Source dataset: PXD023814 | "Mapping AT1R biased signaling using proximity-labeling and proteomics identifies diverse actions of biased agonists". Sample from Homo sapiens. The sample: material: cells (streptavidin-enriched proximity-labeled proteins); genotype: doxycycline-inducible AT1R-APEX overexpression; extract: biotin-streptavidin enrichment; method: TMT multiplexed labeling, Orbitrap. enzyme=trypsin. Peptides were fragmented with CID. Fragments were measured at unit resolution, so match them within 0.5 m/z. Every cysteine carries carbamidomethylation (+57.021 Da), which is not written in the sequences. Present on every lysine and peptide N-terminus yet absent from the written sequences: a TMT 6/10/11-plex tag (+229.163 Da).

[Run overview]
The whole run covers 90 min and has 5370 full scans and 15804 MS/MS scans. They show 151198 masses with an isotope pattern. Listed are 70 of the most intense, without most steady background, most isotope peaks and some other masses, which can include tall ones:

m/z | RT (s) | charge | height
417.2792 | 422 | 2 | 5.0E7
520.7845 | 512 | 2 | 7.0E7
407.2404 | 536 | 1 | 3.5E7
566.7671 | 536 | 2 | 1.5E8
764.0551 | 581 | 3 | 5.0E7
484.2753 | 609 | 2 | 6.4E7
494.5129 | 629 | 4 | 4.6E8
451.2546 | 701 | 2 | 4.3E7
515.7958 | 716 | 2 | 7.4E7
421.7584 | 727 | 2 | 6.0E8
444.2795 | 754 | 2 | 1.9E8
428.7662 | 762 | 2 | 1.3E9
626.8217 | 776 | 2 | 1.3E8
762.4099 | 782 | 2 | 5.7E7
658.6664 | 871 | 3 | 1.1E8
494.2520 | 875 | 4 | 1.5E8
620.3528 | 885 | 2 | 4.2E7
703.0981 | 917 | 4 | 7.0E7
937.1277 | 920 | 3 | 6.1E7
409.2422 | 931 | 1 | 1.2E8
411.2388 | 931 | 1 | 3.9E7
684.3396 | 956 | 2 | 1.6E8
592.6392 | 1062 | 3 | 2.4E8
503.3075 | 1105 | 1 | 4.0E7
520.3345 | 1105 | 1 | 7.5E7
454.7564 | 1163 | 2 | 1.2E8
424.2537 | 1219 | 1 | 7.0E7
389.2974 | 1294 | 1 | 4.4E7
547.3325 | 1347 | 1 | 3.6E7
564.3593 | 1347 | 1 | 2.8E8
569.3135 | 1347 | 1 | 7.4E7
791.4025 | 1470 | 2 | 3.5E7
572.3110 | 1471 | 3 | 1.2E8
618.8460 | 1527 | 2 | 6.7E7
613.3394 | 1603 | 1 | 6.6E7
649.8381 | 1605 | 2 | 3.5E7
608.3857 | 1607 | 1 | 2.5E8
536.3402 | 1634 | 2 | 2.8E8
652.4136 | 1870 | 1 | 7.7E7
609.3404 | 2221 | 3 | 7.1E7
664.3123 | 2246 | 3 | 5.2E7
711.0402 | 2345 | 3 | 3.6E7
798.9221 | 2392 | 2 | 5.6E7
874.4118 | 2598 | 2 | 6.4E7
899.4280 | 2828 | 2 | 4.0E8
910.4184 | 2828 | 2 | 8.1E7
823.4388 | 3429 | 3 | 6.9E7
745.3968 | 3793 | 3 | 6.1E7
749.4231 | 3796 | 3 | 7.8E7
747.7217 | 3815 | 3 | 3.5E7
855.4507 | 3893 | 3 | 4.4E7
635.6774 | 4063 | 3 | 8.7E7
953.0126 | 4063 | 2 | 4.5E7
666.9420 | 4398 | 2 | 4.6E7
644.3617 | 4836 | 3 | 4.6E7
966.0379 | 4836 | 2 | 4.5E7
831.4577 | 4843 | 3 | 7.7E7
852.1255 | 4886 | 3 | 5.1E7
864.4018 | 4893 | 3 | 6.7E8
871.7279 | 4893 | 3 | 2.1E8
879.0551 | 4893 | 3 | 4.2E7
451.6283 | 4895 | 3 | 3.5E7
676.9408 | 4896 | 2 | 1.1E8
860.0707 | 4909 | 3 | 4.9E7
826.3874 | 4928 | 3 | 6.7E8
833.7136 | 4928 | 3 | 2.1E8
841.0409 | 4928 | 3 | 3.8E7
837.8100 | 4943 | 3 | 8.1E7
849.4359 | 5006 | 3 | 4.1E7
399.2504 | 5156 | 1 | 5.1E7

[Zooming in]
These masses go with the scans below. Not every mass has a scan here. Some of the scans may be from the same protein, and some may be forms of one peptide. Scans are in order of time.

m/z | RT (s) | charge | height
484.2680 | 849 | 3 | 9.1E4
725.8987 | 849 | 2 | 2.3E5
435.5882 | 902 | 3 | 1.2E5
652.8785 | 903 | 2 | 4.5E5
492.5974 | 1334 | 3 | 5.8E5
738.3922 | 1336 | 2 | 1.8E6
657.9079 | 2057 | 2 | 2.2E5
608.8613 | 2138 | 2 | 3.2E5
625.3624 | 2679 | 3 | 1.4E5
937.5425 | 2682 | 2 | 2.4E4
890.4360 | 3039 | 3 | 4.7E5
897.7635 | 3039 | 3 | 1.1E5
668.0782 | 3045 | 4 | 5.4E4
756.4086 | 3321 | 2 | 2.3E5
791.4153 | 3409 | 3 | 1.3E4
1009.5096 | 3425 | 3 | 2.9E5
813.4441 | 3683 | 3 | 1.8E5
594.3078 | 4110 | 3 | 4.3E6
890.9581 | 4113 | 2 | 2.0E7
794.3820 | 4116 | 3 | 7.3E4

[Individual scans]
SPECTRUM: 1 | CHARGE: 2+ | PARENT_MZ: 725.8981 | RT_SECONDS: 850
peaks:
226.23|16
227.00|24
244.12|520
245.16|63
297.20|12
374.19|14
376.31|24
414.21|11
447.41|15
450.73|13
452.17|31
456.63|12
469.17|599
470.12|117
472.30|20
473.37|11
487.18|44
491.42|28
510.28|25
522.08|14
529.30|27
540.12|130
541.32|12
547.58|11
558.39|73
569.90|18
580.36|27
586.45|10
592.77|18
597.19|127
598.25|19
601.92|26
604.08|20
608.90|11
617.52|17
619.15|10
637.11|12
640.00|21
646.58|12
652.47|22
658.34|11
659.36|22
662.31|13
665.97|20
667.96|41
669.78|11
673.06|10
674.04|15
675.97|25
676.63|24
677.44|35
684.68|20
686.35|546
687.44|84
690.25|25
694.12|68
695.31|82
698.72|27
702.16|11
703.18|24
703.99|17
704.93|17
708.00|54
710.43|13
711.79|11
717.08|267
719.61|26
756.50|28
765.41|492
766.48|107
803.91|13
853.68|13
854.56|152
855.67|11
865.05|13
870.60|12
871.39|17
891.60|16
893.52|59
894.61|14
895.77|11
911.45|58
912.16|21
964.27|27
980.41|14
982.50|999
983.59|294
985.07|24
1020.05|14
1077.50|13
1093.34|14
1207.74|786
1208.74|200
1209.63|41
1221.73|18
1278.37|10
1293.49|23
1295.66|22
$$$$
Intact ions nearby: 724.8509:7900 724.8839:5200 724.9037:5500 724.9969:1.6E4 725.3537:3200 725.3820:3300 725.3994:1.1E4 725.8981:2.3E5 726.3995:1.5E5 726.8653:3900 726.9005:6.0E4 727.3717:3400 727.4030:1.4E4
Putative peptide: GSIAQPAGAPQPQ, 0.99
Assignments:
m/z 227.00: y(2)-NH3
m/z 244.12: y(2)
m/z 452.17: y(4)-NH3
m/z 469.17: y(4)
m/z 470.12: y(4) isotope
m/z 487.18: b(3)
m/z 540.12: y(5)
m/z 541.32: y(5) isotope
m/z 558.39: b(4)
m/z 580.36: y(6)-NH3
m/z 597.19: y(6)
m/z 598.25: y(6) isotope
m/z 686.35: b(5)
m/z 687.44: b(5) isotope
m/z 717.08: precursor-H2O²⁺
m/z 765.41: y(8)
m/z 766.48: y(8) isotope
m/z 854.56: b(7)
m/z 855.67: b(7) isotope
m/z 911.45: b(8)
m/z 982.50: b(9)
m/z 983.59: b(9) isotope
m/z 1207.74: b(11)
m/z 1208.74: b(11) isotope

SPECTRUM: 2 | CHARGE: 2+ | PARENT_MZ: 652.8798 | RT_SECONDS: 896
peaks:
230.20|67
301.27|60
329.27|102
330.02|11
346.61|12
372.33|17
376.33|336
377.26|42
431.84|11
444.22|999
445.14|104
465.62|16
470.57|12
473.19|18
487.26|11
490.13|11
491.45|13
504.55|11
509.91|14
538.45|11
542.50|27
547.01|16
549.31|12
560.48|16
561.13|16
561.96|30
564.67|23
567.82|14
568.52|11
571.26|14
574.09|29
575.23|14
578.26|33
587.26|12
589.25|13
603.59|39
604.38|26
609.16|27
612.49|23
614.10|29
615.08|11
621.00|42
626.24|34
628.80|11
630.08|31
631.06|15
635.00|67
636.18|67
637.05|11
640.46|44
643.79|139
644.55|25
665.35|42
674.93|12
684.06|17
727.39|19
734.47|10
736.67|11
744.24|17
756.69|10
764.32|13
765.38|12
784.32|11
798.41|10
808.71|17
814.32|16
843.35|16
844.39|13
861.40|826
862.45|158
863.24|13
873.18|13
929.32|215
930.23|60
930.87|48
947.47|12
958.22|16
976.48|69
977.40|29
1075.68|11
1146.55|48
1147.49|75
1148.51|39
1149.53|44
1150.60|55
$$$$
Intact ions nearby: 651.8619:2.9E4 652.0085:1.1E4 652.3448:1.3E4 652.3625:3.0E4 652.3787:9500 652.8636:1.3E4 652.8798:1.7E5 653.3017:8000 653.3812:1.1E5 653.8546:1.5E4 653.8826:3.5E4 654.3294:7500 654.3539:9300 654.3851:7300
Putative peptide: VDPVSSDK, 0.99
Assignments:
m/z 301.27: a(1)
m/z 329.27: b(1)
m/z 376.33: y(1)
m/z 377.26: y(1) isotope
m/z 444.22: b(2)
m/z 445.14: b(2) isotope
m/z 578.26: y(3)
m/z 640.46: b(4)
m/z 643.79: precursor-H2O²⁺
m/z 665.35: y(4)
m/z 861.40: y(6)
m/z 862.45: y(6) isotope
m/z 929.32: b(7)
m/z 930.23: b(7) isotope
m/z 976.48: y(7)
m/z 977.40: y(7) isotope

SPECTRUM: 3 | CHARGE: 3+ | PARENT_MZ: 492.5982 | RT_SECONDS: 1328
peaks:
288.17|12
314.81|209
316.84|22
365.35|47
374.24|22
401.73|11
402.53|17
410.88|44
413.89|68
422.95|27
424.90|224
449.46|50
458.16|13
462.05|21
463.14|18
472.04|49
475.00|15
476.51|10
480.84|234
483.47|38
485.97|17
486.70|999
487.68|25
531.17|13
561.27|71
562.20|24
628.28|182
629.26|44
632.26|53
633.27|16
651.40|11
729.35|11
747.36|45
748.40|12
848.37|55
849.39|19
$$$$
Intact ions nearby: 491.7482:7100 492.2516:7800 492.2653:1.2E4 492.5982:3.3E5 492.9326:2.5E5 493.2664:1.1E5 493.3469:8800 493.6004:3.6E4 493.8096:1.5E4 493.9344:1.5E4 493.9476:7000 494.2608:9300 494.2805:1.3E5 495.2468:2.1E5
Putative peptide: TMVADTPENLR, 0.99
Assignments:
m/z 314.81: y(5)²⁺
m/z 374.24: b(5)²⁺
m/z 422.95: y(7)²⁺
m/z 424.90: b(6)²⁺
m/z 486.70: precursor-H2O³⁺
m/z 561.27: b(3)
m/z 562.20: b(3) isotope
m/z 628.28: y(5)
m/z 629.26: y(5) isotope
m/z 632.26: b(4)
m/z 633.27: b(4) isotope
m/z 747.36: b(5)
m/z 748.40: b(5) isotope
m/z 848.37: b(6)
m/z 849.39: b(6) isotope

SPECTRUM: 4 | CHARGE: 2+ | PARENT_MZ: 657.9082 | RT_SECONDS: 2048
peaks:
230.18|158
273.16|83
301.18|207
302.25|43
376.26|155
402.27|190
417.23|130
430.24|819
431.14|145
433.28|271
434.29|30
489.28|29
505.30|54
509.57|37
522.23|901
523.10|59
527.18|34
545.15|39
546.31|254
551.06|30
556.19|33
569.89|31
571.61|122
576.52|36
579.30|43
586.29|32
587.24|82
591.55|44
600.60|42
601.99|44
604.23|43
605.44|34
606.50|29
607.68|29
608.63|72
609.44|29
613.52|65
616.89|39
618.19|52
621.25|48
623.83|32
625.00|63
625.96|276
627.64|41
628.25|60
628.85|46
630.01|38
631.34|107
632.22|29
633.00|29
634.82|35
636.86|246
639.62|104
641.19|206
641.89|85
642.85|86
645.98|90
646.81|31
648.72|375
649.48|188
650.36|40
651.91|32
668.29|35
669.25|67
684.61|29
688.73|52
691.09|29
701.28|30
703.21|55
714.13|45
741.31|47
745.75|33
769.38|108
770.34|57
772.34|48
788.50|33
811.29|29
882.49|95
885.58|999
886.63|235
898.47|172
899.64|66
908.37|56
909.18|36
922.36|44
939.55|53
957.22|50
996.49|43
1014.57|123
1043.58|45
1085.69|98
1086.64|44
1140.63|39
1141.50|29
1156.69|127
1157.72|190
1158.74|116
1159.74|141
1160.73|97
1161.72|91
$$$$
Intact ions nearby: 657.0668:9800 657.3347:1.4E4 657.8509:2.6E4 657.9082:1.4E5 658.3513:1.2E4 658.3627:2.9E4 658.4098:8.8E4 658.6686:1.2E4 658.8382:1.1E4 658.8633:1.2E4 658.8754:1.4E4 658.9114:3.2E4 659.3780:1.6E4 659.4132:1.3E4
Putative peptide: AEPEILGK, 0.95
Assignments:
m/z 273.16: a(1)
m/z 301.18: b(1)
m/z 376.26: y(1)
m/z 402.27: a(2)
m/z 430.24: b(2)
m/z 431.14: b(2) isotope
m/z 433.28: y(2)
m/z 434.29: y(2) isotope
m/z 546.31: y(3)
m/z 648.72: precursor-H2O²⁺
m/z 769.38: b(5)
m/z 770.34: b(5) isotope
m/z 788.50: y(5)
m/z 882.49: b(6)
m/z 885.58: y(6)
m/z 886.63: y(6) isotope
m/z 939.55: b(7)
m/z 996.49: y(7)-H2O
m/z 1014.57: y(7)

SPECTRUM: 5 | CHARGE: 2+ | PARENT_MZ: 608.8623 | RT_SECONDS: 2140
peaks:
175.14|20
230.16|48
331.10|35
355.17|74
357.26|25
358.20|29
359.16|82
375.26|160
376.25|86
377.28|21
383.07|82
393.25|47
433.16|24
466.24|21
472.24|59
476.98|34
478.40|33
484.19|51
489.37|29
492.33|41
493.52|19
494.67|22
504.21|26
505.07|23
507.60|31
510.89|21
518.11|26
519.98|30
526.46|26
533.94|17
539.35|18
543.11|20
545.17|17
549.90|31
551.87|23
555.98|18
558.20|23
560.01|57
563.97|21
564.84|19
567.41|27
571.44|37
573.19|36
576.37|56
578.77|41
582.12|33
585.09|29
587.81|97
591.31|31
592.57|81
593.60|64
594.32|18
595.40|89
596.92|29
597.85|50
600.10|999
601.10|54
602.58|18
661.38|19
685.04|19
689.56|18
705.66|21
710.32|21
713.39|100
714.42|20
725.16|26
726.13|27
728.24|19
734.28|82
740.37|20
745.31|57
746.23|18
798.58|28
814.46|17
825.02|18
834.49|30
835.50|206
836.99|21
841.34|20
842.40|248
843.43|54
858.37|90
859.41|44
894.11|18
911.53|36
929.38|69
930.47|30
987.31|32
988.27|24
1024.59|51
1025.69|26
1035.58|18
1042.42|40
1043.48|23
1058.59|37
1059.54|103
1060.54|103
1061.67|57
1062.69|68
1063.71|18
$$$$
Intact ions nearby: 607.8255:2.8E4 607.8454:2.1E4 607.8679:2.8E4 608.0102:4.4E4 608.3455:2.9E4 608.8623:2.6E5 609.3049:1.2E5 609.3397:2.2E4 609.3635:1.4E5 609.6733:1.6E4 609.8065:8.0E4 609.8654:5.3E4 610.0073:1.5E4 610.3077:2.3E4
Putative peptide: EIQLESLR, 0.99
Assignments:
m/z 331.10: a(1)
m/z 359.16: b(1)
m/z 375.26: y(3)
m/z 472.24: b(2)
m/z 504.21: y(4)
m/z 600.10: precursor-H2O²⁺
m/z 713.39: b(4)
m/z 714.42: b(4) isotope
m/z 745.31: y(6)
m/z 746.23: y(6) isotope
m/z 842.40: b(5)
m/z 843.43: b(5) isotope
m/z 858.37: y(7)
m/z 859.41: y(7) isotope
m/z 929.38: b(6)
m/z 930.47: b(6) isotope
m/z 1024.59: b(7)-H2O
m/z 1025.69: b(7)-H2O isotope

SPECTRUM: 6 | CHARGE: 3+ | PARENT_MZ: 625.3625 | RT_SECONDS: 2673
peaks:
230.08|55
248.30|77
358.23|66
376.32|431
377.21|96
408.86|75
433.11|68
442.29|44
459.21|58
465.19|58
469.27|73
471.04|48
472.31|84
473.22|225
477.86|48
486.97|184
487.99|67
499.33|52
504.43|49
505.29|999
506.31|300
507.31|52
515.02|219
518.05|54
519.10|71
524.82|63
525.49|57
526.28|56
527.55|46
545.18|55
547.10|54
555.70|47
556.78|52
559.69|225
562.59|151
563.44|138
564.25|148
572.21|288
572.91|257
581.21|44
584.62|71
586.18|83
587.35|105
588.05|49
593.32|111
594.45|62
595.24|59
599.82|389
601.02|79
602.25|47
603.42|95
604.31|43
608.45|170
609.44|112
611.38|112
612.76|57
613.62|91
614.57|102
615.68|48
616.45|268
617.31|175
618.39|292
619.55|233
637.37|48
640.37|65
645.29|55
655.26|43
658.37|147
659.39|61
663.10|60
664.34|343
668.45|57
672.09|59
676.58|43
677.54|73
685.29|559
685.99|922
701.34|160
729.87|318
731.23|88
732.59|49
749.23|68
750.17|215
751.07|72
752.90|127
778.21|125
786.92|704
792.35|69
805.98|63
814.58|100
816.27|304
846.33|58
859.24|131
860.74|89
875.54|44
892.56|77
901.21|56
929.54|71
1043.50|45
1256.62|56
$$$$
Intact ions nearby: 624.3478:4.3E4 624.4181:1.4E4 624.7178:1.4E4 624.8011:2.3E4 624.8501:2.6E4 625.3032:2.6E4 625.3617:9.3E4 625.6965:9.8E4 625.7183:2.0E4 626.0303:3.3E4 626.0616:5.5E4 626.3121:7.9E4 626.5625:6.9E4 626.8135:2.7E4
Putative peptide: ELSVQNQDLIEK, 0.99
Assignments:
m/z 376.32: y(1)
m/z 377.21: y(1) isotope
m/z 472.31: b(2)
m/z 505.29: y(2)
m/z 506.31: y(2) isotope
m/z 515.02: b(7)²⁺
m/z 572.21: b(8)²⁺
m/z 599.82: y(8)-H2O²⁺
m/z 618.39: y(3)
m/z 658.37: b(4) or y(9)²⁺
m/z 685.29: b(10)²⁺
m/z 750.17: b(11)²⁺
m/z 1256.62: b(9)

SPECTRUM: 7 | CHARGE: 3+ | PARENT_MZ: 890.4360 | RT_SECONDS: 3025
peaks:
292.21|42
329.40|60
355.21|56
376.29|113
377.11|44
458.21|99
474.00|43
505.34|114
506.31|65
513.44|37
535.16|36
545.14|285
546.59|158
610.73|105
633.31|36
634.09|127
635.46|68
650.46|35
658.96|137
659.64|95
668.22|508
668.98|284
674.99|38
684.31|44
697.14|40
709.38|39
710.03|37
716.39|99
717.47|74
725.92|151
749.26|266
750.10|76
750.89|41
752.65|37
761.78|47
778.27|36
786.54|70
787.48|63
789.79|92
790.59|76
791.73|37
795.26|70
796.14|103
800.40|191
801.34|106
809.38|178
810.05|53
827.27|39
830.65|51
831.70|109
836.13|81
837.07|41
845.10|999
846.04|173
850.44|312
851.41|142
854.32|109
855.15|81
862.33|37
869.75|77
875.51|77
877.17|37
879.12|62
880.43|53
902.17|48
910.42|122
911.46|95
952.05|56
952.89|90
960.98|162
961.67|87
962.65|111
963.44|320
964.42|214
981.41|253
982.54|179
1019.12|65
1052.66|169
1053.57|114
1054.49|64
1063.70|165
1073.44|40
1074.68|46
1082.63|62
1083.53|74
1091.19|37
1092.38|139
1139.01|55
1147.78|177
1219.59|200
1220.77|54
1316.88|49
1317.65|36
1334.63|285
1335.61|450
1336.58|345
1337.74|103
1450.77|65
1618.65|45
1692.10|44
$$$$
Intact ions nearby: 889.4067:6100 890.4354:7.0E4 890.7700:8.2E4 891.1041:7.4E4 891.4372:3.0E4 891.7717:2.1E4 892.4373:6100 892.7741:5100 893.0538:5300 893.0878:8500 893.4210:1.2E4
Putative peptide: VESPGTYQQDPWAMTDEEK, 0.99
Assignments:
m/z 376.29: y(1)
m/z 458.21: b(2)
m/z 505.34: y(2)
m/z 545.14: b(3)
m/z 610.73: b(9)²⁺ or y(8)-H2O²⁺
m/z 658.96: b(10)-H2O²⁺
m/z 668.22: y(9)²⁺ or b(10)²⁺
m/z 716.39: b(11)²⁺
m/z 725.92: y(10)²⁺
m/z 749.26: y(4)
m/z 750.10: y(4) isotope
m/z 789.79: y(11)²⁺
m/z 800.40: b(6)
m/z 801.34: b(6) isotope
m/z 809.38: b(12)²⁺
m/z 836.13: b(13)-H2O²⁺
m/z 845.10: b(13)²⁺
m/z 850.44: y(5)
m/z 851.41: y(5) isotope
m/z 854.32: y(12)²⁺
m/z 910.42: b(14)²⁺
m/z 952.05: b(15)-H2O²⁺
m/z 960.98: b(15)²⁺
m/z 963.44: b(7)
m/z 981.41: y(6)
m/z 982.54: y(6) isotope
m/z 1147.78: b(18)²⁺
m/z 1219.59: b(9)
m/z 1220.77: b(9) isotope
m/z 1334.63: b(10)
m/z 1335.61: y(9)
m/z 1336.58: y(9) isotope
m/z 1450.77: y(10)

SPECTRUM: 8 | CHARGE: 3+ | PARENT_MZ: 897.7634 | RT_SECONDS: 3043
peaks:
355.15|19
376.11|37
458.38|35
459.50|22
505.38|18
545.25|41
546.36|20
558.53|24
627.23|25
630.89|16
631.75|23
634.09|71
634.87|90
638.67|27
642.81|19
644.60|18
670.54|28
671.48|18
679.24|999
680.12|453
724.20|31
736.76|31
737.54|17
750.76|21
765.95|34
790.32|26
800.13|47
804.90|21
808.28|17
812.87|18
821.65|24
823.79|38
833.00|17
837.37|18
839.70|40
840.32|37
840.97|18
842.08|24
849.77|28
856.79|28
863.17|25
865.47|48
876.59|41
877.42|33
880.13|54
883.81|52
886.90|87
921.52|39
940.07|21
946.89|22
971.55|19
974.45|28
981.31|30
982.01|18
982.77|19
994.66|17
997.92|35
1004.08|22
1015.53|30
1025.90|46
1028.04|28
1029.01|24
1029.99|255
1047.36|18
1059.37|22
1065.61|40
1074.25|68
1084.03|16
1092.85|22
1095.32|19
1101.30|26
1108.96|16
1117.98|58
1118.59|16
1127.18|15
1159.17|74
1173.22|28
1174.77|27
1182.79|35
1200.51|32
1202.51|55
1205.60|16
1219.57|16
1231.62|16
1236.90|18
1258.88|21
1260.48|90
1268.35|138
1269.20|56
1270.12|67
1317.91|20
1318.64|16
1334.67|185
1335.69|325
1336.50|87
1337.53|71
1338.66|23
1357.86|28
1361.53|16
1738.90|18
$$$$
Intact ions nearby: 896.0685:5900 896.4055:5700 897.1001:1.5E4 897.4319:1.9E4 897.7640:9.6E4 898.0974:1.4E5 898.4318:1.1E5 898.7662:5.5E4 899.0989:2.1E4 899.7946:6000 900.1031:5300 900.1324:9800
Putative peptide: unassigned

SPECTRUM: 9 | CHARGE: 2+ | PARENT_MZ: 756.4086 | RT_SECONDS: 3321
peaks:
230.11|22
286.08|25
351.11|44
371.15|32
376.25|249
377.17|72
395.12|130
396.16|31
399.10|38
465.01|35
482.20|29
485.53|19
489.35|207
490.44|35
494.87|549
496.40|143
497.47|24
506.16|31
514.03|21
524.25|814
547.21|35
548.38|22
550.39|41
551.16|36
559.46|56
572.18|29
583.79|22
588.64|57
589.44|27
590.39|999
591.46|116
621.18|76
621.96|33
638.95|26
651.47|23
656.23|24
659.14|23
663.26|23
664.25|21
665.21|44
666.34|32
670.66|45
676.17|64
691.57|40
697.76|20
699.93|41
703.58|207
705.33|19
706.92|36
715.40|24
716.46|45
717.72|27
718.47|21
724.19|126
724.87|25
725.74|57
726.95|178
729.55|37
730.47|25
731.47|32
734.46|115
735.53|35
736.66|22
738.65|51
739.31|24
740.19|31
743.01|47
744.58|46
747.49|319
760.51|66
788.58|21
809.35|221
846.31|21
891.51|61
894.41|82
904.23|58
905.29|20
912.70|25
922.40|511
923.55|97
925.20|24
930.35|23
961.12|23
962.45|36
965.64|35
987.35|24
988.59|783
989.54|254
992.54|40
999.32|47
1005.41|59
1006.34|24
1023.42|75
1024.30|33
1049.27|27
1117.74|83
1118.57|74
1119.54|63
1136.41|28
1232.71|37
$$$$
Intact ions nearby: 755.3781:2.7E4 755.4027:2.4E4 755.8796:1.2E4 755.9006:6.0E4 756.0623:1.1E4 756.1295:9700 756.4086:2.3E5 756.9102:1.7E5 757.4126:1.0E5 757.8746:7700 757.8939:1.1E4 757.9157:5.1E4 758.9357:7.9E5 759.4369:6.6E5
Putative peptide: unknown

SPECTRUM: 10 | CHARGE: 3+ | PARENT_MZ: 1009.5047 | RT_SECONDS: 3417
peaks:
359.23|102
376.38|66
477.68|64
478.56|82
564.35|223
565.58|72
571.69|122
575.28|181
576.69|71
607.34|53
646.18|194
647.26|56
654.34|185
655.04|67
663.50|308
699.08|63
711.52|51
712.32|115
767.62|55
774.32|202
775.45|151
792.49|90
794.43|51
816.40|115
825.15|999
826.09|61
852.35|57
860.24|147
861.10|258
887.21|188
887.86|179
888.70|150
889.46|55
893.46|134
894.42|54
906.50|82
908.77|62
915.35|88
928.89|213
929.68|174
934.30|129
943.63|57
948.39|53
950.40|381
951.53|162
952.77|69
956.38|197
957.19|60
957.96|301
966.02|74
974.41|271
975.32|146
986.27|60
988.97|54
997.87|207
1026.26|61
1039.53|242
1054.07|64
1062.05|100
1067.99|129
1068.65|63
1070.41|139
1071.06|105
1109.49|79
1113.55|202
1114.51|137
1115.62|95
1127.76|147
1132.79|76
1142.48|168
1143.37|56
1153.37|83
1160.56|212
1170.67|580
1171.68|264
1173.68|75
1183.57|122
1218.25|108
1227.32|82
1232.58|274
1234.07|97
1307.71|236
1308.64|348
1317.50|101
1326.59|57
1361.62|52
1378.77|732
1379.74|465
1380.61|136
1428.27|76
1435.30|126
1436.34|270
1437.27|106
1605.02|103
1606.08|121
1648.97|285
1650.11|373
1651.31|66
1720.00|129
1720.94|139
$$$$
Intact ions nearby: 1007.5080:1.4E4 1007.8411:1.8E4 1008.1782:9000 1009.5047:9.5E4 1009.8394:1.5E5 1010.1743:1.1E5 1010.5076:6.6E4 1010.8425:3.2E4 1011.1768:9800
Putative peptide: ESEAQISWFAPEDHGYGTEVSTK, 0.99
Assignments:
m/z 359.23: b(1)
m/z 376.38: y(1)
m/z 564.35: y(3)
m/z 575.28: b(3)
m/z 646.18: b(4)
m/z 647.26: b(4) isotope
m/z 654.34: y(10)²⁺ or b(9)²⁺
m/z 663.50: y(4)
m/z 712.32: y(11)²⁺
m/z 774.32: b(5)
m/z 792.49: y(5)
m/z 825.15: y(13)²⁺
m/z 860.24: y(14)²⁺ or b(13)²⁺
m/z 893.46: y(6)
m/z 894.42: y(6) isotope
m/z 928.89: b(14)²⁺
m/z 934.30: y(15)²⁺
m/z 948.39: b(15)-H2O²⁺
m/z 950.40: y(7)
m/z 951.53: y(7) isotope
m/z 974.41: b(7)
m/z 975.32: b(7) isotope
m/z 1067.99: b(17)²⁺
m/z 1070.41: y(17)²⁺
m/z 1113.55: y(8)
m/z 1114.51: y(8) isotope
m/z 1142.48: b(8)-H2O
m/z 1143.37: b(8)-H2O isotope
m/z 1160.56: b(8)
m/z 1170.67: y(9)
m/z 1171.68: y(9) isotope
m/z 1173.68: b(19)-H2O²⁺
m/z 1307.71: y(10) or b(9)
m/z 1361.62: b(10)-NH3
m/z 1378.77: b(10)
m/z 1379.74: b(10) isotope
m/z 1648.97: y(13)
m/z 1720.00: y(14) or b(13)

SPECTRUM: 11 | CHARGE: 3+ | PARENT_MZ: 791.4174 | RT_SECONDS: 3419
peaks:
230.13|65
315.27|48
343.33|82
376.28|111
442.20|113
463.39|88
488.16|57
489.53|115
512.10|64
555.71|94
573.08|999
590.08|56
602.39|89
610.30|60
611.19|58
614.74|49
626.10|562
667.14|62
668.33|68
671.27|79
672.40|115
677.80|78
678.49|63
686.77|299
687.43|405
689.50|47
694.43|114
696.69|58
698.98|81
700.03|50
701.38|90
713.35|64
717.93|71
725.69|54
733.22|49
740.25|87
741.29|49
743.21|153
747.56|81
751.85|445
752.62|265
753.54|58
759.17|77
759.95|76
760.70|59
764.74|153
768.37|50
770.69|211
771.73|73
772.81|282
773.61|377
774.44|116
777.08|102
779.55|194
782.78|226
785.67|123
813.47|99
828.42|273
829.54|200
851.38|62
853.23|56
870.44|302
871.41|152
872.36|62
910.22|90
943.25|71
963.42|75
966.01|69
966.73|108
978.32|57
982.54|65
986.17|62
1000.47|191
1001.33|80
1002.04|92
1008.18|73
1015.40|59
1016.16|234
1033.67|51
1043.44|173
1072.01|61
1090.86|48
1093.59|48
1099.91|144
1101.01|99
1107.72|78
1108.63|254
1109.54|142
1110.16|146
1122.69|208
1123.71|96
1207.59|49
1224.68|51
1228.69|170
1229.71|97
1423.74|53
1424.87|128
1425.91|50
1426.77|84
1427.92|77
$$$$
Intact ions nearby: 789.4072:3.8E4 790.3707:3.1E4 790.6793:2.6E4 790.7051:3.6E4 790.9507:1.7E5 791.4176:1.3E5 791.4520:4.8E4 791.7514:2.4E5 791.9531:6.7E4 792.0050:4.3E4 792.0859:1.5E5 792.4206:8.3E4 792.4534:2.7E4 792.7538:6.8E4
Putative peptide: IVITGDGDIDHDQALAQAIR with a sodium ion in place of a proton (+21.982 Da); the site is not settled, 0.90
Assignments:
m/z 315.27: a(1)
m/z 343.33: b(1)
m/z 442.20: b(2)
m/z 573.08: y(16)³⁺
m/z 626.10: b(10)²⁺
m/z 671.27: y(6)
m/z 686.77: y(12)²⁺
m/z 694.43: b(11)²⁺
m/z 713.35: b(5)
m/z 751.85: b(12)²⁺
m/z 772.81: y(14)²⁺
m/z 785.67: precursor-H2O³⁺
m/z 828.42: b(6)
m/z 851.38: b(14)²⁺
m/z 870.44: y(8)
m/z 871.41: y(8) isotope
m/z 966.01: y(18)²⁺
m/z 982.54: b(8)-H2O
m/z 1000.47: b(8)
m/z 1001.33: b(8) isotope
m/z 1015.40: y(19)²⁺
m/z 1043.44: b(18)²⁺
m/z 1099.91: b(19)²⁺
m/z 1122.69: y(10)
m/z 1123.71: y(10) isotope

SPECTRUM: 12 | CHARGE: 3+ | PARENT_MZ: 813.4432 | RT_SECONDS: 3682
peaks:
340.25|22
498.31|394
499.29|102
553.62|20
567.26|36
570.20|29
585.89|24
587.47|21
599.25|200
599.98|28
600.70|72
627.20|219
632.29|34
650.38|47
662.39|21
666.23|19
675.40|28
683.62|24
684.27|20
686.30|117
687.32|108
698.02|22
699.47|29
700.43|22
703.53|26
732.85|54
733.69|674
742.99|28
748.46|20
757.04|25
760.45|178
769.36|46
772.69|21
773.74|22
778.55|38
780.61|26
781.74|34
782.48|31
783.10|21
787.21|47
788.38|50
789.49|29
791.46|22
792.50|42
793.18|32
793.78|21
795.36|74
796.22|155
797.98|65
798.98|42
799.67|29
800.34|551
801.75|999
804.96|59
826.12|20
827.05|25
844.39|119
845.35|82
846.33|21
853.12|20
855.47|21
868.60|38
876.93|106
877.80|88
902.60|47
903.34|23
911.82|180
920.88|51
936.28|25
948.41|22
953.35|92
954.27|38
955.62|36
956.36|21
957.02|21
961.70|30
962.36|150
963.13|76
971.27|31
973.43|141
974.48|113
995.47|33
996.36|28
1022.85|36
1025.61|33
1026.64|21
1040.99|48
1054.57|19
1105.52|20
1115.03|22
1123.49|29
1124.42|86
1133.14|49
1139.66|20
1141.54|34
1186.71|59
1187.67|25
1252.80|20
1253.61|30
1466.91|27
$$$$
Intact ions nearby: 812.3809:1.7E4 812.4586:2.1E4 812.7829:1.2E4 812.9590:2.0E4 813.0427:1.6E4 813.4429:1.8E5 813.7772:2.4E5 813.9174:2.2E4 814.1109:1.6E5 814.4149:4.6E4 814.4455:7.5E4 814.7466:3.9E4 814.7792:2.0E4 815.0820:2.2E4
Putative peptide: QEAEIPGANLNVEGTSTPLLR, 0.99
Assignments:
m/z 498.31: y(4)
m/z 499.29: y(4) isotope
m/z 599.25: y(5)
m/z 627.20: b(10)²⁺
m/z 650.38: y(12)²⁺
m/z 686.30: y(6)
m/z 733.69: b(12)²⁺
m/z 742.99: y(14)²⁺
m/z 769.36: y(7)-H2O
m/z 800.34: b(5)
m/z 844.39: y(8)
m/z 845.35: y(8) isotope
m/z 876.93: b(15)²⁺ or y(17)²⁺
m/z 911.82: b(16)-H2O²⁺ or b(16)-NH3²⁺
m/z 962.36: b(17)-H2O²⁺ or b(17)-NH3²⁺
m/z 973.43: y(9)
m/z 1025.61: b(8)
m/z 1026.64: b(8) isotope
m/z 1040.99: y(20)²⁺
m/z 1186.71: y(11)
m/z 1187.67: y(11) isotope

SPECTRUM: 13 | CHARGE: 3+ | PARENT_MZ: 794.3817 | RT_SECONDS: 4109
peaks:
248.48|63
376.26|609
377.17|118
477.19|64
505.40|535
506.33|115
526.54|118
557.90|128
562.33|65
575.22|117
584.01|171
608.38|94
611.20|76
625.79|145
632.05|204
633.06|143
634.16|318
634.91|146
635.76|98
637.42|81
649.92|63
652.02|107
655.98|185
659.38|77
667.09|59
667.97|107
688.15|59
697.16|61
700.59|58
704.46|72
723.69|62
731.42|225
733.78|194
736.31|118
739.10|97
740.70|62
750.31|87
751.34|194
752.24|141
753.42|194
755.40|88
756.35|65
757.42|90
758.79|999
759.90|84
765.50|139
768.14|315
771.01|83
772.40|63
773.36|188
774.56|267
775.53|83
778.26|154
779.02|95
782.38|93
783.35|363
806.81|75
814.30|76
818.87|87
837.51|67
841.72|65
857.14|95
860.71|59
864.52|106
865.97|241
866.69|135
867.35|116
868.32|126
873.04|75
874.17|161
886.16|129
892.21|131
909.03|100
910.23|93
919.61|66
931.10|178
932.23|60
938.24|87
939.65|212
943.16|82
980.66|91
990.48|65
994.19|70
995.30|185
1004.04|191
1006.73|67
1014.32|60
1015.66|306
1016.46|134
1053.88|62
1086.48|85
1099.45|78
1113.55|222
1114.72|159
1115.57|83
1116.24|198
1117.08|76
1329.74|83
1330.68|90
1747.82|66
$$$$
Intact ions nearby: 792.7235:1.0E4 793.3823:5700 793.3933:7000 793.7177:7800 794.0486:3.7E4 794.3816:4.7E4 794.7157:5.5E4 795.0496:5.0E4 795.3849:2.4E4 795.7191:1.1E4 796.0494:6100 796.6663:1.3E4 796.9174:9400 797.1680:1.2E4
Putative peptide: unidentified

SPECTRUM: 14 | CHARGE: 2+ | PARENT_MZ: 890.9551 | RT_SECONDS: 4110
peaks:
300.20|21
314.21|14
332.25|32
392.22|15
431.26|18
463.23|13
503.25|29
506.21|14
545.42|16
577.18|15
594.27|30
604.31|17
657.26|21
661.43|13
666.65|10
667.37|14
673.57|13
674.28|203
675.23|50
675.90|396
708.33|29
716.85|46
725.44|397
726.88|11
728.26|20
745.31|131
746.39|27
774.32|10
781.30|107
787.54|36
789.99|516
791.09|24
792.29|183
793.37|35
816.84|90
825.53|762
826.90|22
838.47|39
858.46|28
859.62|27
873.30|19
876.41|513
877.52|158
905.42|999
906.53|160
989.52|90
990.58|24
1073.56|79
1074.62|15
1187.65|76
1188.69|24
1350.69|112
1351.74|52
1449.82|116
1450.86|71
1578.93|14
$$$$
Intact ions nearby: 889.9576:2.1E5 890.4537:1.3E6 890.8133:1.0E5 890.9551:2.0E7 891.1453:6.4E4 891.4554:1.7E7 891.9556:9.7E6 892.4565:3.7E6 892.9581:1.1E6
Putative peptide: TGDTGMLPANYVEAI, 0.99
Assignments:
m/z 314.21: y(3)-H2O
m/z 332.25: y(3)
m/z 431.26: y(4)
m/z 503.25: b(3)
m/z 594.27: y(5)
m/z 604.31: b(4)
m/z 708.33: y(6)
m/z 792.29: b(6)
m/z 793.37: b(6) isotope
m/z 858.46: y(8)-H2O
m/z 876.41: y(8)
m/z 877.52: y(8) isotope
m/z 905.42: b(7)
m/z 906.53: b(7) isotope
m/z 989.52: y(9)
m/z 990.58: y(9) isotope
m/z 1073.56: b(9)
m/z 1074.62: b(9) isotope
m/z 1187.65: b(10)
m/z 1188.69: b(10) isotope
m/z 1350.69: b(11)
m/z 1351.74: b(11) isotope
m/z 1449.82: b(12)
m/z 1450.86: b(12) isotope

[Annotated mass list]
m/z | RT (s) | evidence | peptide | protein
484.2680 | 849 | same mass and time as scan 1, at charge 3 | GSIAQPAGAPQPQ | NOTCH2
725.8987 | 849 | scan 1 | GSIAQPAGAPQPQ | NOTCH2
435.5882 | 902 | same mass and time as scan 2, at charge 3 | VDPVSSDK | GPRIN1
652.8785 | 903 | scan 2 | VDPVSSDK | GPRIN1
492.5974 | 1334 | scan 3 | TMVADTPENLR | LASP1
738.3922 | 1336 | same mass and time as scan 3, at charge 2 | TMVADTPENLR | LASP1
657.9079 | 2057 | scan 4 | AEPEILGK | GPRIN1
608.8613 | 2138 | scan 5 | EIQLESLR | CEP85
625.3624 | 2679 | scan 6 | ELSVQNQDLIEK | CEP85
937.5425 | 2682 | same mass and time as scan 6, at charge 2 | ELSVQNQDLIEK | CEP85
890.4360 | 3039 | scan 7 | VESPGTYQQDPWAMTDEEK | AIP
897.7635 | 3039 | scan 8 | unlabelled | -
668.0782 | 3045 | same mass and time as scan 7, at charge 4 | VESPGTYQQDPWAMTDEEK | AIP
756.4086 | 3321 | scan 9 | unlabelled | -
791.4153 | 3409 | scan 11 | IVITGDGDIDHDQALAQAIR with a sodium ion in place of a proton (+21.982 Da) (unlocalised) | EPB41L2
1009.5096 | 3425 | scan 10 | ESEAQISWFAPEDHGYGTEVSTK | DHX36
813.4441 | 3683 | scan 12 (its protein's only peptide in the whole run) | QEAEIPGANLNVEGTSTPLLR | TTF2 (rests on one peptide)
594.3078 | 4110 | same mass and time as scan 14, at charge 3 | TGDTGMLPANYVEAI | LASP1
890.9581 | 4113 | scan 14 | TGDTGMLPANYVEAI | LASP1
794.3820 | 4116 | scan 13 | unlabelled | -

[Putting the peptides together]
- Scans 2 and 4: 2 peptides of G protein-regulated inducer of neurite outgrowth 1 (GPRIN1, Q7Z2K8). These scans cover residues 185-192 and 241-248 of its 1008 residues.
- Scans 3 and 14: 2 peptides of LIM and SH3 domain protein 1 (LASP1, Q14847). These scans cover residues 63-73 and 247-261 of its 261 residues.
- Scans 5 and 6: 2 peptides of Centrosomal protein of 85 kDa (CEP85, Q6P2H3). These scans cover residues 531-538 and 634-645 of its 762 residues.